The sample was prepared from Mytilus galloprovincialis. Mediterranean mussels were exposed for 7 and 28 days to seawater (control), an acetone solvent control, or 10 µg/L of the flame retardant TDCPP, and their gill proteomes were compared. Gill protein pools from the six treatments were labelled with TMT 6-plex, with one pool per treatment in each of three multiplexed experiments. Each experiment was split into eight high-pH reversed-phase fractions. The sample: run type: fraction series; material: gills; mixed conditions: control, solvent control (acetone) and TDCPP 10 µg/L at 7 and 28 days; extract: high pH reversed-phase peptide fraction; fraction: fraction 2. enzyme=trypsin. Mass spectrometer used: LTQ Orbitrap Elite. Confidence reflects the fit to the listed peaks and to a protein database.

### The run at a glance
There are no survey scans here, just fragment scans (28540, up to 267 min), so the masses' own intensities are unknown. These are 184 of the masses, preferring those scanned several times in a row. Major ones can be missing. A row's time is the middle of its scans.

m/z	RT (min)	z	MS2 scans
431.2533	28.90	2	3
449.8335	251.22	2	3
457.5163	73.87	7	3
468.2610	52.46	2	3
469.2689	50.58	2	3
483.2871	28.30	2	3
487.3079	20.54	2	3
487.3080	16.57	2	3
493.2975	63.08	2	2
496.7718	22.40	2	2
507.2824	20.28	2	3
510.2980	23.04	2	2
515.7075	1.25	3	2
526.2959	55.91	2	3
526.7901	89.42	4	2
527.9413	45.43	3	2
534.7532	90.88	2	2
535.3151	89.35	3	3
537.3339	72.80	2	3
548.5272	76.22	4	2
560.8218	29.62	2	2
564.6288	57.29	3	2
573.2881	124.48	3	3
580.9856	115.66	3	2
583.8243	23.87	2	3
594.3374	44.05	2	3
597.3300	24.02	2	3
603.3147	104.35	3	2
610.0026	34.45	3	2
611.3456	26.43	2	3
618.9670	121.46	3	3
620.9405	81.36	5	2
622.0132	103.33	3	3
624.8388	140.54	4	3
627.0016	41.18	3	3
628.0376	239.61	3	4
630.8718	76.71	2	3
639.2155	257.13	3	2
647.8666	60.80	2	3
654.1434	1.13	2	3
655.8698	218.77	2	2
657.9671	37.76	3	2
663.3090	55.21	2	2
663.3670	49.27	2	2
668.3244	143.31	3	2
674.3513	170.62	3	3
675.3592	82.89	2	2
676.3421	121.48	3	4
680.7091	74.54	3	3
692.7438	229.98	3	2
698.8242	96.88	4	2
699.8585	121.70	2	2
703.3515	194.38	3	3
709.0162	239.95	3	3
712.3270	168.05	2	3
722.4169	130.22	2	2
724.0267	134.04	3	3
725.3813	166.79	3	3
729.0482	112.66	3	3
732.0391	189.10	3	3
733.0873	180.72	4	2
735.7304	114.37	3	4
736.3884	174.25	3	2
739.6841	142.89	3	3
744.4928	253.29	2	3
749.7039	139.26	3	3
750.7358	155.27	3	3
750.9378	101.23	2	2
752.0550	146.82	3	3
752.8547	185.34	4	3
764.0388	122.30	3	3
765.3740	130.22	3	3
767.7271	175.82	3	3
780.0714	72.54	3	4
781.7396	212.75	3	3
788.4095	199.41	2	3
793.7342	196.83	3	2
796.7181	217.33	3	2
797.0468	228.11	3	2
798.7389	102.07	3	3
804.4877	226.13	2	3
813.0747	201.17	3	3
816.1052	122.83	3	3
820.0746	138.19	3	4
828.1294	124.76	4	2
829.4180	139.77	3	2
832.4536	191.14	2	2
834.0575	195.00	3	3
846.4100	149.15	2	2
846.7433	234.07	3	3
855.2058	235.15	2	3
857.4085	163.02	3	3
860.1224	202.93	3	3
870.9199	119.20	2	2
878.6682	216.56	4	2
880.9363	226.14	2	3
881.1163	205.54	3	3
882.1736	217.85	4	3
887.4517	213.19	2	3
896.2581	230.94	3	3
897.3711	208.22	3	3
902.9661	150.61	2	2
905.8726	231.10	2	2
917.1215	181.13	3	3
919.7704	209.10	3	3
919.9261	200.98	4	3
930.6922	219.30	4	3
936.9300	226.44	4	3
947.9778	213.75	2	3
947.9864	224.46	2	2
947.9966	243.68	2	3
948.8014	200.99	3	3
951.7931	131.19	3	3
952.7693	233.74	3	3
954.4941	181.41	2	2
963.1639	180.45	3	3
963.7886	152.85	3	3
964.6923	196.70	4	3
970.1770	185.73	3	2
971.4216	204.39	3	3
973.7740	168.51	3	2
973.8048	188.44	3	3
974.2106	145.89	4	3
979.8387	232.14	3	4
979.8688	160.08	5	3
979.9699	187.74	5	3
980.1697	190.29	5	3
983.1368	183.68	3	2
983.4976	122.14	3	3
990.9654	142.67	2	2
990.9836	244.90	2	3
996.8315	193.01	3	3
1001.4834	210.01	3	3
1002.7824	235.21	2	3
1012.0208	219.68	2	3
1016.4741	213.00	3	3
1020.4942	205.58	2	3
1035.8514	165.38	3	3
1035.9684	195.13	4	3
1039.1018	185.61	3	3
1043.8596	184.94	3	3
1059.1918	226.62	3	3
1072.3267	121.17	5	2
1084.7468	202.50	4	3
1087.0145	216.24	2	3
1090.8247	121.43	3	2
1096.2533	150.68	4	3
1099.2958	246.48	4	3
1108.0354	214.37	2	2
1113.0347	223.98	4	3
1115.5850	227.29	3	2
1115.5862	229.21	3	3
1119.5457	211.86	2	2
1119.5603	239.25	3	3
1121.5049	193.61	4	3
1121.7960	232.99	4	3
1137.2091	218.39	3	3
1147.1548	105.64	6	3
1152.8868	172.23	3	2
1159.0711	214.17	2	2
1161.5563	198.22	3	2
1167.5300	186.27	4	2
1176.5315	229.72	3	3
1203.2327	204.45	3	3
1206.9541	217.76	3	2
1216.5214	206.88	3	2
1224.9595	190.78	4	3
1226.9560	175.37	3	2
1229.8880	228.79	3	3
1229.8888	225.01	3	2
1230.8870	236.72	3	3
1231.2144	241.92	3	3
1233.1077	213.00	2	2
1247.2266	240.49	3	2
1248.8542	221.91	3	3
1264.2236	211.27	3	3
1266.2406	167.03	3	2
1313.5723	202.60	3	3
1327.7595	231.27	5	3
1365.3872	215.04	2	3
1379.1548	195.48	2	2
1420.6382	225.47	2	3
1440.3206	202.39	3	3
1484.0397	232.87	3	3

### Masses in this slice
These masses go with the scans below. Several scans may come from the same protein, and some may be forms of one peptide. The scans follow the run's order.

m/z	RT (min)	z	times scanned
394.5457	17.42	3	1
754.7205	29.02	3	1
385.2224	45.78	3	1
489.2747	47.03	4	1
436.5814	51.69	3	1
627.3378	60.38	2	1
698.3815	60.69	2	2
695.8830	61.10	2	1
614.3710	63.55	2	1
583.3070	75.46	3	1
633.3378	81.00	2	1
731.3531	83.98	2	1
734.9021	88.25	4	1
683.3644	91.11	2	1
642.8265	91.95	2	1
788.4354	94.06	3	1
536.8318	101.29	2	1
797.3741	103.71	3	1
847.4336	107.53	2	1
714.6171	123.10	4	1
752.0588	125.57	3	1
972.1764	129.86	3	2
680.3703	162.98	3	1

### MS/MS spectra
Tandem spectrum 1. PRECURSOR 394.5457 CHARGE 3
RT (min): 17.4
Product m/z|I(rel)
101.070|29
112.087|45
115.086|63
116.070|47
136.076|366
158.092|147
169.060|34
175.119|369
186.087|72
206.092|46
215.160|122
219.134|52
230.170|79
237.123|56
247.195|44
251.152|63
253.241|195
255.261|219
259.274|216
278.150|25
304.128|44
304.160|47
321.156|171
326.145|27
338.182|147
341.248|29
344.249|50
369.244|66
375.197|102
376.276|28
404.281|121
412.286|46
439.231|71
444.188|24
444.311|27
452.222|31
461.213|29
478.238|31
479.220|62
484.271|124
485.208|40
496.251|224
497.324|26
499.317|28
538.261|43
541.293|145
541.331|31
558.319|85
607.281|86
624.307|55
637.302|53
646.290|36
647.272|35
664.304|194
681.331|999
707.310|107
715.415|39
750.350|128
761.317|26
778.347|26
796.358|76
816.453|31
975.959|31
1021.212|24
Peak annotations: 175.119: y(1), 338.182: y(2), 439.231: y(3), 496.251: y(4), 624.307: y(5), 681.331: y(6), 796.358: y(7), 251.152: b(2)^2, 558.319: b(3), 158.092: y(1)-NH3, 321.156: y(2)-NH3, 478.238: y(4)-H2O, 479.220: y(4)-NH3, 607.281: y(5)-NH3, 664.304: y(6)-NH3, 778.347: y(7)-H2O, 484.271: b(2)-NH3, 541.293: b(3)-NH3, 186.087: int. GQ, 101.070: imm Q, 112.087: imm R-NH3, 136.076: imm Y, 230.170: intact tag
Assignment: [TMT6plex]-RN[Deamidated]GQGTYR - very high, 99%

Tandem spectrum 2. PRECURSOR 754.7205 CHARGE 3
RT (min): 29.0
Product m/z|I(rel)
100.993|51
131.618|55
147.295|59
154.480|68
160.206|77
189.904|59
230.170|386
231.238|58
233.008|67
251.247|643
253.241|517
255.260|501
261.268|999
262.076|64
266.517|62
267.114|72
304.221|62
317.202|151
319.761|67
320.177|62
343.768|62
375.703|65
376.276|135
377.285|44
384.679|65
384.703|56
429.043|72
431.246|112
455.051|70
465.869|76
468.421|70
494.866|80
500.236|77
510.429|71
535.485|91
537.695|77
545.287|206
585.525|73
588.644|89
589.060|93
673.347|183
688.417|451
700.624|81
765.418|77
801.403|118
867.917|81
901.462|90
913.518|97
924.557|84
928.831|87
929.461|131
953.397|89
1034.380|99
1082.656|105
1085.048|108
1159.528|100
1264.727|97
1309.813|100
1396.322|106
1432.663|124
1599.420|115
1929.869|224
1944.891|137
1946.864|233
Peak annotations: 376.276: y(1), 688.417: y(4), 317.202: b(1), 431.246: b(2), 545.287: b(3), 673.347: b(4), 801.403: b(5), 929.461: b(7), 901.462: a(7), 230.170: intact tag
Assignment: [TMT6plex]-SNNQQGASGSEERPNTK[TMT6plex] - very high, 99%

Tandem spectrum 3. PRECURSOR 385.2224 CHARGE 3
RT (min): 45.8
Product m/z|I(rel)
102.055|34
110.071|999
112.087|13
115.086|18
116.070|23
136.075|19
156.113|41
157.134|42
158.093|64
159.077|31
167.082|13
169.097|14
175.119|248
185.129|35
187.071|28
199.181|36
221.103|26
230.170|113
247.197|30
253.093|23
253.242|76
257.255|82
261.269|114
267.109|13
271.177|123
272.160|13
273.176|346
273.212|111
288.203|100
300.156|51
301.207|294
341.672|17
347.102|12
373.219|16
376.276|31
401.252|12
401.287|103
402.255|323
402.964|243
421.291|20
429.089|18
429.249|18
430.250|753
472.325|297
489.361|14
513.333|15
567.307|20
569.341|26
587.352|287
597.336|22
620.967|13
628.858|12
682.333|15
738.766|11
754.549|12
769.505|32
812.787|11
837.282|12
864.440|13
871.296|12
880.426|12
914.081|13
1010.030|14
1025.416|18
Peak annotations: 175.119: y(1), 288.203: y(2), 401.287: y(3), 472.325: y(4), 587.352: y(5), 301.207: b(1), 430.250: b(2), 567.307: b(3), 682.333: b(4), 341.672: b(4)^2, 158.093: y(1)-NH3, 271.177: y(2)-NH3, 569.341: y(5)-H2O, 273.212: a(1), 402.255: a(2), 157.134: int. AL-CO, 159.077: int. DA-CO, 185.129: int. AL, 187.071: int. DA, 253.093: int. HD, 267.109: int. EH, 300.156: int. DAL, 102.055: imm E, 110.071: imm H, 112.087: imm R-NH3, 230.170: intact tag
Assignment: [TMT6plex]-AEHDALLR - very high, 99%

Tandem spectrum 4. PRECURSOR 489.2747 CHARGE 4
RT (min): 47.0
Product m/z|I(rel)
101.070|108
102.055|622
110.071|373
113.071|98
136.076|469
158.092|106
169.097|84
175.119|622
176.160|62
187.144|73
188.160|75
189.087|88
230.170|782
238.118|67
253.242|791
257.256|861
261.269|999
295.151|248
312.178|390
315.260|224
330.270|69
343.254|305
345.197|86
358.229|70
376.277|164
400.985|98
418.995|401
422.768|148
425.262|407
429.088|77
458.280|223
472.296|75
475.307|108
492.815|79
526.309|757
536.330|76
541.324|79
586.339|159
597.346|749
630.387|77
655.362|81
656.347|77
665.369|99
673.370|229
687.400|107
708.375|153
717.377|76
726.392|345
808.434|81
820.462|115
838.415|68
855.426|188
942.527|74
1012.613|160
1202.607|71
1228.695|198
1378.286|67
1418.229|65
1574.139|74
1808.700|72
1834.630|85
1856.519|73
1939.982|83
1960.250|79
Peak annotations: 175.119: y(1), 312.178: y(2), 425.262: y(3), 526.309: y(4), 597.346: y(5), 726.392: y(6), 855.426: y(7), 422.768: b(4)^2, 1012.613: b(6), 1228.695: b(8), 158.092: y(1)-NH3, 295.151: y(2)-NH3, 708.375: y(6)-H2O, 541.324: b(7)-H2O^2, 102.055: imm E, 110.071: imm H, 230.170: intact tag
Assignment: [TMT6plex]-EGK[TMT6plex]APASEEATIHR - very high, 99%

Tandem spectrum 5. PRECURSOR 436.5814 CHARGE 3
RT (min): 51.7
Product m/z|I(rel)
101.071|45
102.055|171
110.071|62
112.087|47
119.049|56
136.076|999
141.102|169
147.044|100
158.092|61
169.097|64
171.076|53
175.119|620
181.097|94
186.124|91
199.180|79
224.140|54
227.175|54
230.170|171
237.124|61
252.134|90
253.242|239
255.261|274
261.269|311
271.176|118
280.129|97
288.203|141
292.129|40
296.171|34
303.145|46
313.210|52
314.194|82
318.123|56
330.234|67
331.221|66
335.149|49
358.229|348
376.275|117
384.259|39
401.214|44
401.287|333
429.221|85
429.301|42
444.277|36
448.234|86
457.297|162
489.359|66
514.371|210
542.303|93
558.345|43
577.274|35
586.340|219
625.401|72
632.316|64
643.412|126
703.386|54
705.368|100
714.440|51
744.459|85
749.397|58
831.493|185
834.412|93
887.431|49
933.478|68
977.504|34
Peak annotations: 175.119: y(1), 331.221: y(2), 358.229: b(1), 457.297: b(2), 586.340: b(3), 749.397: b(4), 158.092: y(1)-NH3, 313.210: y(2)-H2O, 314.194: y(2)-NH3, 429.221: y(3)-NH3, 542.303: y(4)-NH3, 705.368: y(5)-NH3, 834.412: y(6)-NH3, 933.478: y(7)-NH3, 330.234: a(1), 429.301: a(2), 558.345: a(3), 101.071: imm Q, 102.055: imm E, 112.087: imm R-NH3, 136.076: imm Y, 230.170: intact tag
Assignment: [TMT6plex]-QVEYIDRR - very high, 99%

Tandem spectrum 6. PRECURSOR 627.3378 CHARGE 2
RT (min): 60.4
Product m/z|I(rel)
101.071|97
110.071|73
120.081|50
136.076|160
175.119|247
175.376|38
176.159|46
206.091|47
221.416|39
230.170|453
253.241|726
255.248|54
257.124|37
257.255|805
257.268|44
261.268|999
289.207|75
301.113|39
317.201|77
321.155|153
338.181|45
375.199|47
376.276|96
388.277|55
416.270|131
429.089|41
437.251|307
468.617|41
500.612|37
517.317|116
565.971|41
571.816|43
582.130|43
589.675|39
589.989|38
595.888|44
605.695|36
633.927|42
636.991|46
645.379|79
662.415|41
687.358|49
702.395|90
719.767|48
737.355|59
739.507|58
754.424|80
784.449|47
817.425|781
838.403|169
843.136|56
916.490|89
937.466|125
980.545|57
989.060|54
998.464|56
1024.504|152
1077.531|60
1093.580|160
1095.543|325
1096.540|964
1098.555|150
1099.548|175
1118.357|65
Peak annotations: 175.119: y(1), 338.181: y(2), 437.251: y(3), 737.355: y(6), 838.403: y(7), 937.466: y(8), 317.201: b(1), 416.270: b(2), 517.317: b(3), 645.379: b(4), 702.395: b(5), 817.425: b(6), 916.490: b(7), 321.155: y(2)-NH3, 289.207: a(1), 388.277: a(2), 301.113: int. QGD, 101.071: imm Q, 136.076: imm Y, 230.170: intact tag
Assignment: [TMT6plex]-SVTQGDVYR - very high, 99%

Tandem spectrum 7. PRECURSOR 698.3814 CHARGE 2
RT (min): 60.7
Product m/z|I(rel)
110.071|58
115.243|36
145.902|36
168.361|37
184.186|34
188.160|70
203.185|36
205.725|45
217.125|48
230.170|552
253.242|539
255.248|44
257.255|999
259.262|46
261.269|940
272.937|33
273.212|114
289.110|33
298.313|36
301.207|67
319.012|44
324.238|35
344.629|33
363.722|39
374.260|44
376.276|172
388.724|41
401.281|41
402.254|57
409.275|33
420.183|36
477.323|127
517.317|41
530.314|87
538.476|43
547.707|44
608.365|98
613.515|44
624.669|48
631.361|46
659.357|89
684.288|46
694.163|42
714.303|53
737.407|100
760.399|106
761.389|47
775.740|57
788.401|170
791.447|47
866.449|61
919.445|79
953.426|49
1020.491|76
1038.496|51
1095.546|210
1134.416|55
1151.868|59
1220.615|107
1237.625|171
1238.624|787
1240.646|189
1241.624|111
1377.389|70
Peak annotations: 376.276: y(1), 477.323: y(2), 608.365: y(3), 737.407: y(4), 866.449: y(5), 1095.546: y(7), 301.207: b(1), 402.254: b(2), 530.314: b(3), 659.357: b(4), 788.401: b(5), 919.445: b(6), 1020.491: b(7), 273.212: a(1), 374.260: a(2), 631.361: a(4), 230.170: intact tag
Assignment: [TMT6plex]-ATQEEMTK[TMT6plex] - very high, 99%

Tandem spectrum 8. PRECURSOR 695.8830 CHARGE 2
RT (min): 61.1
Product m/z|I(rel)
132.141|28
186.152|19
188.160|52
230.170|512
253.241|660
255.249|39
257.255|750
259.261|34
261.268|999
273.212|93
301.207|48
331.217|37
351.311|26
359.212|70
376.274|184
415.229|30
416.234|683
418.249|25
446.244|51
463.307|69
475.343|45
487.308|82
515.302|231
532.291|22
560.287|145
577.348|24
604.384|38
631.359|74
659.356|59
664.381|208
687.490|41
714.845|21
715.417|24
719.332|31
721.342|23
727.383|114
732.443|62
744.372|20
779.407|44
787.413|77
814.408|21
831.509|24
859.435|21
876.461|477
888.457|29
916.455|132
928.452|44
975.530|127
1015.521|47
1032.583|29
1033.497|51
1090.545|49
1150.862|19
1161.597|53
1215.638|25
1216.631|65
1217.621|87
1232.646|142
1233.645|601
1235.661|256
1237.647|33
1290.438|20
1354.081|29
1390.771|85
Peak annotations: 376.274: y(1), 463.307: y(2), 577.348: y(3), 664.381: y(4), 779.407: y(5), 876.461: y(6), 975.530: y(7), 301.207: b(1), 416.234: b(2), 515.302: b(3), 727.383: b(5), 814.408: b(6), 928.452: b(7), 859.435: y(6)-NH3, 273.212: a(1), 487.308: a(3), 230.170: intact tag
Assignment: [TMT6plex]-ADVPDSNSK[TMT6plex] - very high, 99%
Looks chimeric with: [TMT6plex]-ESNVQEVK[TMT6plex], 2+, precursor 695.90. Ions: 446.244: b(2), 475.343: y(2), 560.287: b(3), 604.384: y(3), 659.356: b(4), 732.443: y(4), 787.413: b(5), 831.509: y(5), 916.455: b(6), 1015.521: b(7), 1032.583: y(7)

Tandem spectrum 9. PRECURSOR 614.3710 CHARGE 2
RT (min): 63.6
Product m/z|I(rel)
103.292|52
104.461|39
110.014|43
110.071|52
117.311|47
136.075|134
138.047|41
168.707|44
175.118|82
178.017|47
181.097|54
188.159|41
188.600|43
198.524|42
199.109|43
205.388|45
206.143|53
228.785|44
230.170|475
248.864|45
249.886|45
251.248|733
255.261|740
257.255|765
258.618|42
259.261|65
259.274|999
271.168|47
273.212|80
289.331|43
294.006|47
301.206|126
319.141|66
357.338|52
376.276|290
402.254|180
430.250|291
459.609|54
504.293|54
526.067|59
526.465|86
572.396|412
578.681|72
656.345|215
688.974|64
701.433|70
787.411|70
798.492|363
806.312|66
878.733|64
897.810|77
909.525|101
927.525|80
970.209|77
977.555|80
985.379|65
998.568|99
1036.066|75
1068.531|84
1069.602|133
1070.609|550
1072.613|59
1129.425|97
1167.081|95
Peak annotations: 376.276: y(1), 572.396: y(3), 701.433: y(4), 798.492: y(5), 301.206: b(1), 430.250: b(2), 656.345: b(4), 909.525: y(6)-H2O, 273.212: a(1), 402.254: a(2), 230.170: intact tag
Assignment: [TMT6plex]-AEPEPVK[TMT6plex] - moderate, 70%; none of these - very low, 30%

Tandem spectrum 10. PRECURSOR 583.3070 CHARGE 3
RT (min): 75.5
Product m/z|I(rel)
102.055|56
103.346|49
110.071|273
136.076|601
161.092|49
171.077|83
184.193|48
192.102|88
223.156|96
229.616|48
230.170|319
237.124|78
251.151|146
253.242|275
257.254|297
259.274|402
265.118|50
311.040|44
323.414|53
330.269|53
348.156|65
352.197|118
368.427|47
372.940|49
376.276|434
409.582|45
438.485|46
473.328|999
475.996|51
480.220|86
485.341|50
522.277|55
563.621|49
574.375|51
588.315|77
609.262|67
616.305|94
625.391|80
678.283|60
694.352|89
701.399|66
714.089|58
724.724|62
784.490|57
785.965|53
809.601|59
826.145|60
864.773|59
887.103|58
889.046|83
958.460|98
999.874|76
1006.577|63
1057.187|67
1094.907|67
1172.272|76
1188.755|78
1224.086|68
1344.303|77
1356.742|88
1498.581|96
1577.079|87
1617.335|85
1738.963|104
Peak annotations: 376.276: y(1), 473.328: y(2), 574.375: y(3), 265.118: b(2), 616.305: b(5), 958.460: b(8), 348.156: b(3)-H2O, 237.124: a(2), 588.315: a(5), 352.197: int. TLH, 480.220: int. HLND, 102.055: imm E, 110.071: imm H, 136.076: imm Y, 230.170: intact tag
Assignment: YTTLHLNDESTPK[TMT6plex] - very high, 99%

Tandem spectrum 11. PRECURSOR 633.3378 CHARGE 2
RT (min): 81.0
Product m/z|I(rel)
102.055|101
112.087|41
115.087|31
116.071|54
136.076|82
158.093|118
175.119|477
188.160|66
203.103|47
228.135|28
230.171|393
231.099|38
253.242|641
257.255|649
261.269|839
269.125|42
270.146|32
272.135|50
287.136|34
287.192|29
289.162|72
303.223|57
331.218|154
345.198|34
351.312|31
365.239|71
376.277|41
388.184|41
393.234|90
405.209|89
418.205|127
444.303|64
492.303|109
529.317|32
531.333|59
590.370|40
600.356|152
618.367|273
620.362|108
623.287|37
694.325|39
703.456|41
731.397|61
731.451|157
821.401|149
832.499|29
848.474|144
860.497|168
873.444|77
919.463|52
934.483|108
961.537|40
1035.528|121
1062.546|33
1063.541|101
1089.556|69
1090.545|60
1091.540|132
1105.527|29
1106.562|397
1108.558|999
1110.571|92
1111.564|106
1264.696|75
Peak annotations: 175.119: y(1), 289.162: y(2), 418.205: y(3), 873.444: y(7), 393.234: b(1), 492.303: b(2), 620.362: b(3), 848.474: b(5), 158.093: y(1)-NH3, 272.135: y(2)-NH3, 365.239: a(1), 102.055: imm E, 112.087: imm R-NH3, 136.076: imm Y, 230.171: intact tag
Assignment: [TMT6plex]-YVQLDENR - very high, 99%
Looks chimeric with: [TMT6plex]-TISSLETER, 2+, precursor 632.85. Ions: 405.209: y(3), 444.303: b(2), 531.333: b(3), 618.367: b(4), 731.451: b(5), 821.401: y(7), 860.497: b(6), 934.483: y(8), 961.537: b(7)

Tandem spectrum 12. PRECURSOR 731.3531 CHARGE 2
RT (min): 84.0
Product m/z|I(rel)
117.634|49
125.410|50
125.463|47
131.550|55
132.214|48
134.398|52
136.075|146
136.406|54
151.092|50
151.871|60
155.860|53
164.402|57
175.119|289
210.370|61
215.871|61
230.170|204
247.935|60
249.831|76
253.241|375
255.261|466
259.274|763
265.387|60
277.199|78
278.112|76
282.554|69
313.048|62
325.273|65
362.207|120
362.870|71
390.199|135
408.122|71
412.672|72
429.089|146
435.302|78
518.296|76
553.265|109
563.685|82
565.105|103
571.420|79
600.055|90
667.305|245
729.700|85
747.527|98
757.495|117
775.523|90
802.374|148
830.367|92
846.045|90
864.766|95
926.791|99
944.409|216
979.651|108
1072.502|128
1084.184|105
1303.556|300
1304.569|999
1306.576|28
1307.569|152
Peak annotations: 175.119: y(1), 518.296: y(4), 1072.502: y(8), 390.199: b(1), 553.265: b(2), 667.305: b(3), 830.367: b(4), 944.409: b(5), 362.207: a(1), 802.374: a(4), 136.075: imm Y, 230.170: intact tag
Assignment: [TMT6plex]-C[Carbamidomethyl]YNYNTLER - very high, 98%

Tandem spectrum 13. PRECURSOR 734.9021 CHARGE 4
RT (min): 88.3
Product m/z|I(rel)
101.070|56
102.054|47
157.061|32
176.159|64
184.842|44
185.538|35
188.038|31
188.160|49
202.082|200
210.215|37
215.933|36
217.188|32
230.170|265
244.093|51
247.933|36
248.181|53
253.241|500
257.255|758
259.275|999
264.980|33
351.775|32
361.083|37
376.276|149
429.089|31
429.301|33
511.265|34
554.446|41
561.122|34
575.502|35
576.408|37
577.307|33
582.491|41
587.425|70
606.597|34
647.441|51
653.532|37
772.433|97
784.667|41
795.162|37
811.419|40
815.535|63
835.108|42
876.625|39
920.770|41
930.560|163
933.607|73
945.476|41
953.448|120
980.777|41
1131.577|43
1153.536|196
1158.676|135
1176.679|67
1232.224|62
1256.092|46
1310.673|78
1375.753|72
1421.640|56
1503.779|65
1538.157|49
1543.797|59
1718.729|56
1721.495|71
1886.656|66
Peak annotations: 376.276: y(1), 933.607: y(4), 1176.679: y(6), 587.425: b(1), 815.535: b(3), 930.560: b(4), 1158.676: b(6), 1503.779: b(9), 945.476: y(12)-H2O^2, 101.070: imm Q, 102.054: imm E, 230.170: intact tag
Assignment: [TMT6plex]-K[TMT6plex]IDDVEESEQENEEAK[TMT6plex]K[TMT6plex] - high, 90%

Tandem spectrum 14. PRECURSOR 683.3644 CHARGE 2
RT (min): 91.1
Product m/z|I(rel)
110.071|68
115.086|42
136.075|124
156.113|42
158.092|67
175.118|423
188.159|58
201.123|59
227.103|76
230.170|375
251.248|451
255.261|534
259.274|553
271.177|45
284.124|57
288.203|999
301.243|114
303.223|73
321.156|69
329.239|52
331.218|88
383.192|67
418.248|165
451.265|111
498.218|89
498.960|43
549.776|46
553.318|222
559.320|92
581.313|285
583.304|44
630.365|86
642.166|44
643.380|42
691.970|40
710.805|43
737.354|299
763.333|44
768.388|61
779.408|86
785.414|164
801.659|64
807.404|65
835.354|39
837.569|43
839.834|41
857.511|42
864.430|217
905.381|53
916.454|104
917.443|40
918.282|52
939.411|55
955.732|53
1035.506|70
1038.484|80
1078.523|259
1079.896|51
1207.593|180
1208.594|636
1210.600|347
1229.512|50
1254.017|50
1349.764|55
Peak annotations: 175.118: y(1), 288.203: y(2), 559.320: y(5), 785.414: y(7), 1035.506: y(9), 331.218: b(1), 418.248: b(2), 581.313: b(3), 807.404: b(5), 864.430: b(6), 1078.523: b(8), 158.092: y(1)-NH3, 271.177: y(2)-NH3, 768.388: y(7)-NH3, 303.223: a(1), 553.318: a(3), 779.408: a(5), 284.124: int. PEG, 383.192: int. PEGV, 498.218: int. PEGVD, 136.075: imm Y, 230.170: intact tag
Assignment: [TMT6plex]-TSYPEGVDIR - very high, 99%

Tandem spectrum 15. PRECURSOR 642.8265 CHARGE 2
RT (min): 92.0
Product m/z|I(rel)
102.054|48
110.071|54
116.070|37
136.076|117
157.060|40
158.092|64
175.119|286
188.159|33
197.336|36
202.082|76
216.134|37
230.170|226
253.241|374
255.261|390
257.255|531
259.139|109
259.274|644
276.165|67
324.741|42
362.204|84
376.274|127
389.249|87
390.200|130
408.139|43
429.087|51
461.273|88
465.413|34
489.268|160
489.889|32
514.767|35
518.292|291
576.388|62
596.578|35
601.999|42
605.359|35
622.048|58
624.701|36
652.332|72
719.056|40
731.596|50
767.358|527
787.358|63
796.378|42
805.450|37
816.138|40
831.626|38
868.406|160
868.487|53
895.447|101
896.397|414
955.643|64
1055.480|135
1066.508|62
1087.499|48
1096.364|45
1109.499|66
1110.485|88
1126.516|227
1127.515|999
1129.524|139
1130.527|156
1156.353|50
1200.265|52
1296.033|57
Peak annotations: 175.119: y(1), 276.165: y(2), 389.249: y(3), 518.292: y(4), 796.378: y(6), 895.447: y(7), 390.200: b(1), 489.268: b(2), 652.332: b(3), 767.358: b(4), 896.397: b(5), 158.092: y(1)-NH3, 259.139: y(2)-NH3, 362.204: a(1), 461.273: a(2), 868.406: a(5), 408.139: int. YDE, 102.054: imm E, 136.076: imm Y, 230.170: intact tag
Assignment: [TMT6plex]-C[Carbamidomethyl]VYDEITR - very high, 99%

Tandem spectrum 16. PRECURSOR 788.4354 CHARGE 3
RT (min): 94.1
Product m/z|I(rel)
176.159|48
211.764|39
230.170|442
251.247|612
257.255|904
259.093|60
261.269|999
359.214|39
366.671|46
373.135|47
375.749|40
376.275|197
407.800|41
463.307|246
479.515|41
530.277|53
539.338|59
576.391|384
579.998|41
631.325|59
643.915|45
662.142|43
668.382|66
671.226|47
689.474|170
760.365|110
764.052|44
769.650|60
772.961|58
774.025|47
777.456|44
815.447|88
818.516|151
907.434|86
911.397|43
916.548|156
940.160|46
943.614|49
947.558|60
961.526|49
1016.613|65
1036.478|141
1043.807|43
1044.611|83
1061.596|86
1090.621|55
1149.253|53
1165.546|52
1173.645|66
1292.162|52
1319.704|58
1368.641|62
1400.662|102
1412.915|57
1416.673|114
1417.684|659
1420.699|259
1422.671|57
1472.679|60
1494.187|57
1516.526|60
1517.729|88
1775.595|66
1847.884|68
Peak annotations: 376.275: y(1), 463.307: y(2), 576.391: y(3), 689.474: y(4), 818.516: y(5), 947.558: y(6), 1061.596: y(7), 916.548: b(4), 1044.611: b(5), 1173.645: b(6), 1016.613: a(5), 230.170: intact tag
Assignment: [TMT6plex]-K[TMT6plex]EAEQEENEEILSK[TMT6plex] - very high, 99%

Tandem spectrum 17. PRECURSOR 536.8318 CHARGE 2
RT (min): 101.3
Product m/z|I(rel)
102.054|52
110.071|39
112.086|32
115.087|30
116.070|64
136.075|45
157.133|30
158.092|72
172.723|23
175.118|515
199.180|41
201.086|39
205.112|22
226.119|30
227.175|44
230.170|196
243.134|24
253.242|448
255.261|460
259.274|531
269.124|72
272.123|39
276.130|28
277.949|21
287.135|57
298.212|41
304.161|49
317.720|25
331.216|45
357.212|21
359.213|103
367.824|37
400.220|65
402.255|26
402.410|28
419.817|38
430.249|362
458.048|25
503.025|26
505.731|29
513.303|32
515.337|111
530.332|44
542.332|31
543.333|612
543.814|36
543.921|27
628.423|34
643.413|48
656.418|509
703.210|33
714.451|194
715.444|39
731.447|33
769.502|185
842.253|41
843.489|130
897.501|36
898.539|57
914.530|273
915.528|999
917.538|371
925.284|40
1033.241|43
Peak annotations: 175.118: y(1), 304.161: y(2), 530.332: y(4), 643.413: y(5), 714.451: y(6), 359.213: b(1), 430.249: b(2), 543.333: b(3), 656.418: b(4), 769.502: b(5), 898.539: b(6), 158.092: y(1)-NH3, 287.135: y(2)-NH3, 400.220: y(3)-NH3, 513.303: y(4)-NH3, 331.216: a(1), 402.255: a(2), 515.337: a(3), 628.423: a(4), 298.212: int. AIL, 102.054: imm E, 112.086: imm R-NH3, 230.170: intact tag
Assignment: [TMT6plex]-EAILLER - high, 95%

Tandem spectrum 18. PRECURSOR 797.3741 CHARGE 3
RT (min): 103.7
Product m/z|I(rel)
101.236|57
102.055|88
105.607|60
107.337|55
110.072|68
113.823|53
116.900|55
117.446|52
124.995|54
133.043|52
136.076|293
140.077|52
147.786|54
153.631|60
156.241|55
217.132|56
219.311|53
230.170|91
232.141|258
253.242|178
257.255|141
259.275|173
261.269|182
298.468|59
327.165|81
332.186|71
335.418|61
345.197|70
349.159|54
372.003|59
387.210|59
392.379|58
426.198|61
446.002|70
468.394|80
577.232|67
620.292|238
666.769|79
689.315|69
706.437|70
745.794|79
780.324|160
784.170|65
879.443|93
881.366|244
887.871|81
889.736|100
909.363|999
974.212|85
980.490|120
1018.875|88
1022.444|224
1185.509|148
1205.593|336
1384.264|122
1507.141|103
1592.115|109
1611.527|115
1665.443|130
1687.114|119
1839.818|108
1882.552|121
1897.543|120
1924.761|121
Peak annotations: 232.141: y(2), 879.443: y(8), 980.490: y(9), 1205.593: y(11), 345.197: b(1), 620.292: b(4), 780.324: b(5), 909.363: b(6), 1022.444: b(7), 1185.509: b(8), 881.366: a(6), 327.165: int. PQT, 349.159: int. HNP, 102.055: imm E, 110.072: imm H, 133.043: imm C(cam), 136.076: imm Y, 230.170: intact tag
Assignment: [TMT6plex]-DMGSC[Carbamidomethyl]EIYPQTIAHNPN[Deamidated]GR - high, 90%; [TMT6plex]-DMGSC[Carbamidomethyl]EIYPQTIAHN[Deamidated]PNGR - very low, 10%
Too few site-determining ions to place the modification firmly.

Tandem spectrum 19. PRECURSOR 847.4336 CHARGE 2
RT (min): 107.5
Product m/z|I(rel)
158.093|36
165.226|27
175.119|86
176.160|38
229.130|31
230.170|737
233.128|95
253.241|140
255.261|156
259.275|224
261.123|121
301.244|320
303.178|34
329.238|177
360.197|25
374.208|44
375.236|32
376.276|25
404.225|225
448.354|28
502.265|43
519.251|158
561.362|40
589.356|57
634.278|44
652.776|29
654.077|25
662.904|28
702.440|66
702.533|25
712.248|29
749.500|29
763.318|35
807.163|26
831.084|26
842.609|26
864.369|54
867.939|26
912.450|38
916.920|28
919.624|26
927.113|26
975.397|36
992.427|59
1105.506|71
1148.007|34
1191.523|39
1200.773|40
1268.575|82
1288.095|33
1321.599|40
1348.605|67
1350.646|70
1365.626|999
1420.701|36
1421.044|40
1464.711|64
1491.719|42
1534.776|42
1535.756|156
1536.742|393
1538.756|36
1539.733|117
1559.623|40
Peak annotations: 175.119: y(1), 303.178: y(3), 404.225: y(4), 519.251: y(5), 634.278: y(6), 763.318: y(7), 864.369: y(8), 992.427: y(9), 1105.506: y(10), 1268.575: y(11), 1365.626: y(12), 329.238: b(1), 589.356: b(3), 702.440: b(4), 158.093: y(1)-NH3, 229.130: y(2)-NH3, 975.397: y(9)-NH3, 1348.605: y(12)-NH3, 301.244: a(1), 561.362: a(3), 233.128: int. PY-CO, 261.123: int. PY, 374.208: int. PYI, 502.265: int. PYIQ, 230.170: intact tag
Assignment: [TMT6plex]-VPYIQTEDDTGAR - very high, 99%

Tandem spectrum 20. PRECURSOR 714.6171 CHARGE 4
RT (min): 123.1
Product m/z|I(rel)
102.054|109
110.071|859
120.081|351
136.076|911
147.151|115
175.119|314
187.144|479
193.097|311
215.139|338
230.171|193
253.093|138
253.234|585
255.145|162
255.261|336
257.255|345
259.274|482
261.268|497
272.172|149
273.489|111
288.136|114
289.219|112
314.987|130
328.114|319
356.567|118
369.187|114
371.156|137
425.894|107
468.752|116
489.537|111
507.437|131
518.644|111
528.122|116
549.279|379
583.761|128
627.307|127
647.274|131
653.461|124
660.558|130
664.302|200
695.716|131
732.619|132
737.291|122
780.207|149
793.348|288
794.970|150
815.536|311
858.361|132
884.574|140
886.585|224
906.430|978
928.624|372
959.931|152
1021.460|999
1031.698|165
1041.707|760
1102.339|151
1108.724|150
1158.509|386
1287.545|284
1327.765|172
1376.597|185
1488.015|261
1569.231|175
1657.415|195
Peak annotations: 175.119: y(1), 272.172: y(2), 549.279: y(4), 664.302: y(5), 793.348: y(6), 906.430: y(7), 1021.460: y(8), 1158.509: y(9), 1287.545: y(10), 815.536: b(3), 928.624: b(4), 1041.707: b(5), 255.145: y(2)-NH3, 369.187: y(3)-NH3, 647.274: y(5)-NH3, 253.093: int. HD, 328.114: int. PDD, 102.054: imm E, 110.071: imm H, 136.076: imm Y, 230.171: intact tag
Assignment: [TMT6plex]-K[TMT6plex]EVIIPDDAEEHDLEDYNPR - very high, 99%

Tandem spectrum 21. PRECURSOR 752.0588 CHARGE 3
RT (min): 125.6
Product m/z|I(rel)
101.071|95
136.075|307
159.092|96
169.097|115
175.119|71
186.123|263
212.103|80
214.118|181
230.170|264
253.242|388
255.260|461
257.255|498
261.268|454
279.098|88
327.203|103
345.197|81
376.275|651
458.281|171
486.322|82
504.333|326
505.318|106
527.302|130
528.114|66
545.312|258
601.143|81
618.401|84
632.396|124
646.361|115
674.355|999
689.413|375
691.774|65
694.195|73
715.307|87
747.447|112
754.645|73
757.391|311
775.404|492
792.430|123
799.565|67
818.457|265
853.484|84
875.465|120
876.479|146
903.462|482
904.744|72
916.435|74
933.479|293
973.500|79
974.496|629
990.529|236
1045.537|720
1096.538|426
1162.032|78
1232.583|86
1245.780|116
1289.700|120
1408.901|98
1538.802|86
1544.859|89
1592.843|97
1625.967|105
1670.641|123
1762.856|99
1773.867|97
Peak annotations: 376.275: y(1), 504.333: y(2), 632.396: y(3), 689.413: y(4), 818.457: y(5), 933.479: y(6), 1096.538: y(7), 345.197: b(1), 458.281: b(2), 545.312: b(3), 674.355: b(4), 775.404: b(5), 903.462: b(6), 974.496: b(7), 1045.537: b(8), 486.322: y(2)-H2O, 527.302: b(3)-H2O, 757.391: b(5)-H2O, 646.361: a(4), 875.465: a(6), 279.098: int. YD, 101.071: imm Q, 136.075: imm Y, 230.170: intact tag
Assignment: [TMT6plex]-DLSETQAALYDEGQQK[TMT6plex] - very high, 99%

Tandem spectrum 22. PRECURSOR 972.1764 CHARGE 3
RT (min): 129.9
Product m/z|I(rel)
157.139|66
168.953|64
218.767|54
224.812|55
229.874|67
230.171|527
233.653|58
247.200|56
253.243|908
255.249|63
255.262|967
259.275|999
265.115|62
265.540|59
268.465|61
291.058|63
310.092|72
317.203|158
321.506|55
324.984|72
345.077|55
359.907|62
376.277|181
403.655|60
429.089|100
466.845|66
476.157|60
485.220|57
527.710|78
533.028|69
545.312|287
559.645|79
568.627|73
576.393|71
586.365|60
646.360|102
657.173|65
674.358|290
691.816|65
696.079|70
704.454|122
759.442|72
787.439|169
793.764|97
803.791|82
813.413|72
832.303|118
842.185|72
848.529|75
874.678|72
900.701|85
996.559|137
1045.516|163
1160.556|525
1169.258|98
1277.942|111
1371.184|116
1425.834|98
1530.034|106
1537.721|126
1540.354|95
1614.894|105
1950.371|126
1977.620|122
Peak annotations: 376.277: y(1), 576.393: y(3), 704.454: y(4), 996.559: y(6), 317.203: b(1), 545.312: b(3), 674.358: b(4), 787.439: b(5), 1160.556: b(8), 646.360: a(4), 759.442: a(5), 230.171: intact tag
Assignment: [TMT6plex]-SLDEIEEDQSEGK[TMT6plex]YEQSLK[TMT6plex] - very high, 99%

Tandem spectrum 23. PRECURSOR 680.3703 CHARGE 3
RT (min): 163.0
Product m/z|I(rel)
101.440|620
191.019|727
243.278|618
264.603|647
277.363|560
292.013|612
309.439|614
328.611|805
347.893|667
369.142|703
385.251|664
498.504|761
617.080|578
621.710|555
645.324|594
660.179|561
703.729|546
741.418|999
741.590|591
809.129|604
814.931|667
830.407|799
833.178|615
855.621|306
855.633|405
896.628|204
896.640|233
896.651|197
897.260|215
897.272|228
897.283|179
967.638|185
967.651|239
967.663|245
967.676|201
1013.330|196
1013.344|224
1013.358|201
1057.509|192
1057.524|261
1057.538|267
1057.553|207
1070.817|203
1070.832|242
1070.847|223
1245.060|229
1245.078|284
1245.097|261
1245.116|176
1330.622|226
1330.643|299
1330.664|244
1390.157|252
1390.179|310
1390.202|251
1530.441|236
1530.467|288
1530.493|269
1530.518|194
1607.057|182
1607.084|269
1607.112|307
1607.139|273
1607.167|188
Peak annotations: 741.418: y(6), 830.407: b(5), 1057.538: b(7)
Assignment: [TMT6plex]-EQLDDINQLVQPIER - low, 60%; none of these - low, 40%

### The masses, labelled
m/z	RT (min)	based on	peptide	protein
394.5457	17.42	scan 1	[TMT6plex]-RN[Deamidated]GQGTYR	Radial spoke head 1 homolog (A0A8B6D4J4)
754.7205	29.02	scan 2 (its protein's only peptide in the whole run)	[TMT6plex]-SNNQQGASGSEERPNTK[TMT6plex]	UBP-type domain-containing protein (A0A8B6EEG1) (rests on one peptide)
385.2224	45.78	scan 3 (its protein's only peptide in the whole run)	[TMT6plex]-AEHDALLR	TIR domain-containing protein (A0A8B6DNE6) (rests on one peptide)
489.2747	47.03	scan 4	[TMT6plex]-EGK[TMT6plex]APASEEATIHR	Small ribosomal subunit protein uS10 (A0A8B6BRL7)
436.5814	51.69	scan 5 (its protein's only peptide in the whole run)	[TMT6plex]-QVEYIDRR	Protein scribble (A0A8B6BT87) (rests on one peptide)
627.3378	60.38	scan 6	[TMT6plex]-SVTQGDVYR	non-specific serine/threonine protein kinase (A0A8B6GUF9)
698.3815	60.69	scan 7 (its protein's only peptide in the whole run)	[TMT6plex]-ATQEEMTK[TMT6plex]	Histone deacetylase (A0A8B6CG13) (rests on one peptide)
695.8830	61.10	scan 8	[TMT6plex]-ADVPDSNSK[TMT6plex]	Endonuclease/exonuclease/phosphatase domain-containing protein (A0A8B6C964)
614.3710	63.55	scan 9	[TMT6plex]-AEPEPVK[TMT6plex] (uncertain)	Endonuclease/exonuclease/phosphatase domain-containing protein (A0A8B6C964), if the peptide is right
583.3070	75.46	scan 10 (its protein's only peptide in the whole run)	YTTLHLNDESTPK[TMT6plex]	CYRIA/CYRIB Rac1 binding domain-containing protein (A0A8B6FTK4) (rests on one peptide)
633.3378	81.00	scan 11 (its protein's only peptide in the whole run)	[TMT6plex]-YVQLDENR	5'-nucleotidase (A0A8B6BFU3) (rests on one peptide)
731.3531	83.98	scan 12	[TMT6plex]-C[Carbamidomethyl]YNYNTLER	Beta'-coat protein (A0A8B6CNW7)
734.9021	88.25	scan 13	[TMT6plex]-K[TMT6plex]IDDVEESEQENEEAK[TMT6plex]K[TMT6plex]	Endonuclease/exonuclease/phosphatase domain-containing protein (A0A8B6C964)
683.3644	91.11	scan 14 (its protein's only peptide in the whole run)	[TMT6plex]-TSYPEGVDIR	Lysophospholipase III (A0A8B6FFE2) (rests on one peptide)
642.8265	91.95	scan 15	[TMT6plex]-C[Carbamidomethyl]VYDEITR	Nidogen (Entactin) (A0A8B6DPC7)
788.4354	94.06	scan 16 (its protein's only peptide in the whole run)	[TMT6plex]-K[TMT6plex]EAEQEENEEILSK[TMT6plex]	Steroid 21-hydroxylase (A0A8B6EI42) (rests on one peptide)
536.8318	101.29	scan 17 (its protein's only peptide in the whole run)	[TMT6plex]-EAILLER	ATP synthase F(0) complex subunit e, mitochondrial (A0A8B6H2X2) (rests on one peptide)
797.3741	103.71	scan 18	[TMT6plex]-DMGSC[Carbamidomethyl]EIYPQTIAHNPN[Deamidated]GR (site uncertain)	Beta'-coat protein (A0A8B6CNW7)
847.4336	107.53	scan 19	[TMT6plex]-VPYIQTEDDTGAR	Nidogen (Entactin) (A0A8B6DPC7)
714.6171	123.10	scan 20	[TMT6plex]-K[TMT6plex]EVIIPDDAEEHDLEDYNPR	DnaJ homolog subfamily A member 1 (A0A8B6BTV6)
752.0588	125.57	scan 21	[TMT6plex]-DLSETQAALYDEGQQK[TMT6plex]	non-specific serine/threonine protein kinase (A0A8B6GUF9)
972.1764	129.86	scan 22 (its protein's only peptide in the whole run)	[TMT6plex]-SLDEIEEDQSEGK[TMT6plex]YEQSLK[TMT6plex]	Outer dynein arm-docking complex subunit 4 (A0A8B6DRX3) (rests on one peptide)
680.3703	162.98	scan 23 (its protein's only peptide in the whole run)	[TMT6plex]-EQLDDINQLVQPIER (uncertain)	Acyl-CoA dehydrogenase family member 9 (A0A8B6GUY1), if the peptide is right (rests on one peptide)

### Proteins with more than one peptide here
- Scans 6 and 21: 2 peptides of non-specific serine/threonine protein kinase (MGAL_10B030722, A0A8B6GUF9). These scans cover residues 1068-1083 and 1187-1195 of its 1372 residues.
- Scans 8 and 13: 2 peptides of Endonuclease/exonuclease/phosphatase domain-containing protein (MGAL_10B017030, A0A8B6C964). These scans cover residues 546-562 and 611-619 of its 994 residues. Scan 9 may belong here too.
- Scans 12 and 18: 2 peptides of Beta'-coat protein (MGAL_10B047961, A0A8B6CNW7). These scans cover residues 83-91 and 347-365 of its 1488 residues.
- Scans 15 and 19: 2 peptides of Nidogen (Entactin) (MGAL_10B075923, A0A8B6DPC7). These scans cover residues 158-165 and 371-383 of its 667 residues.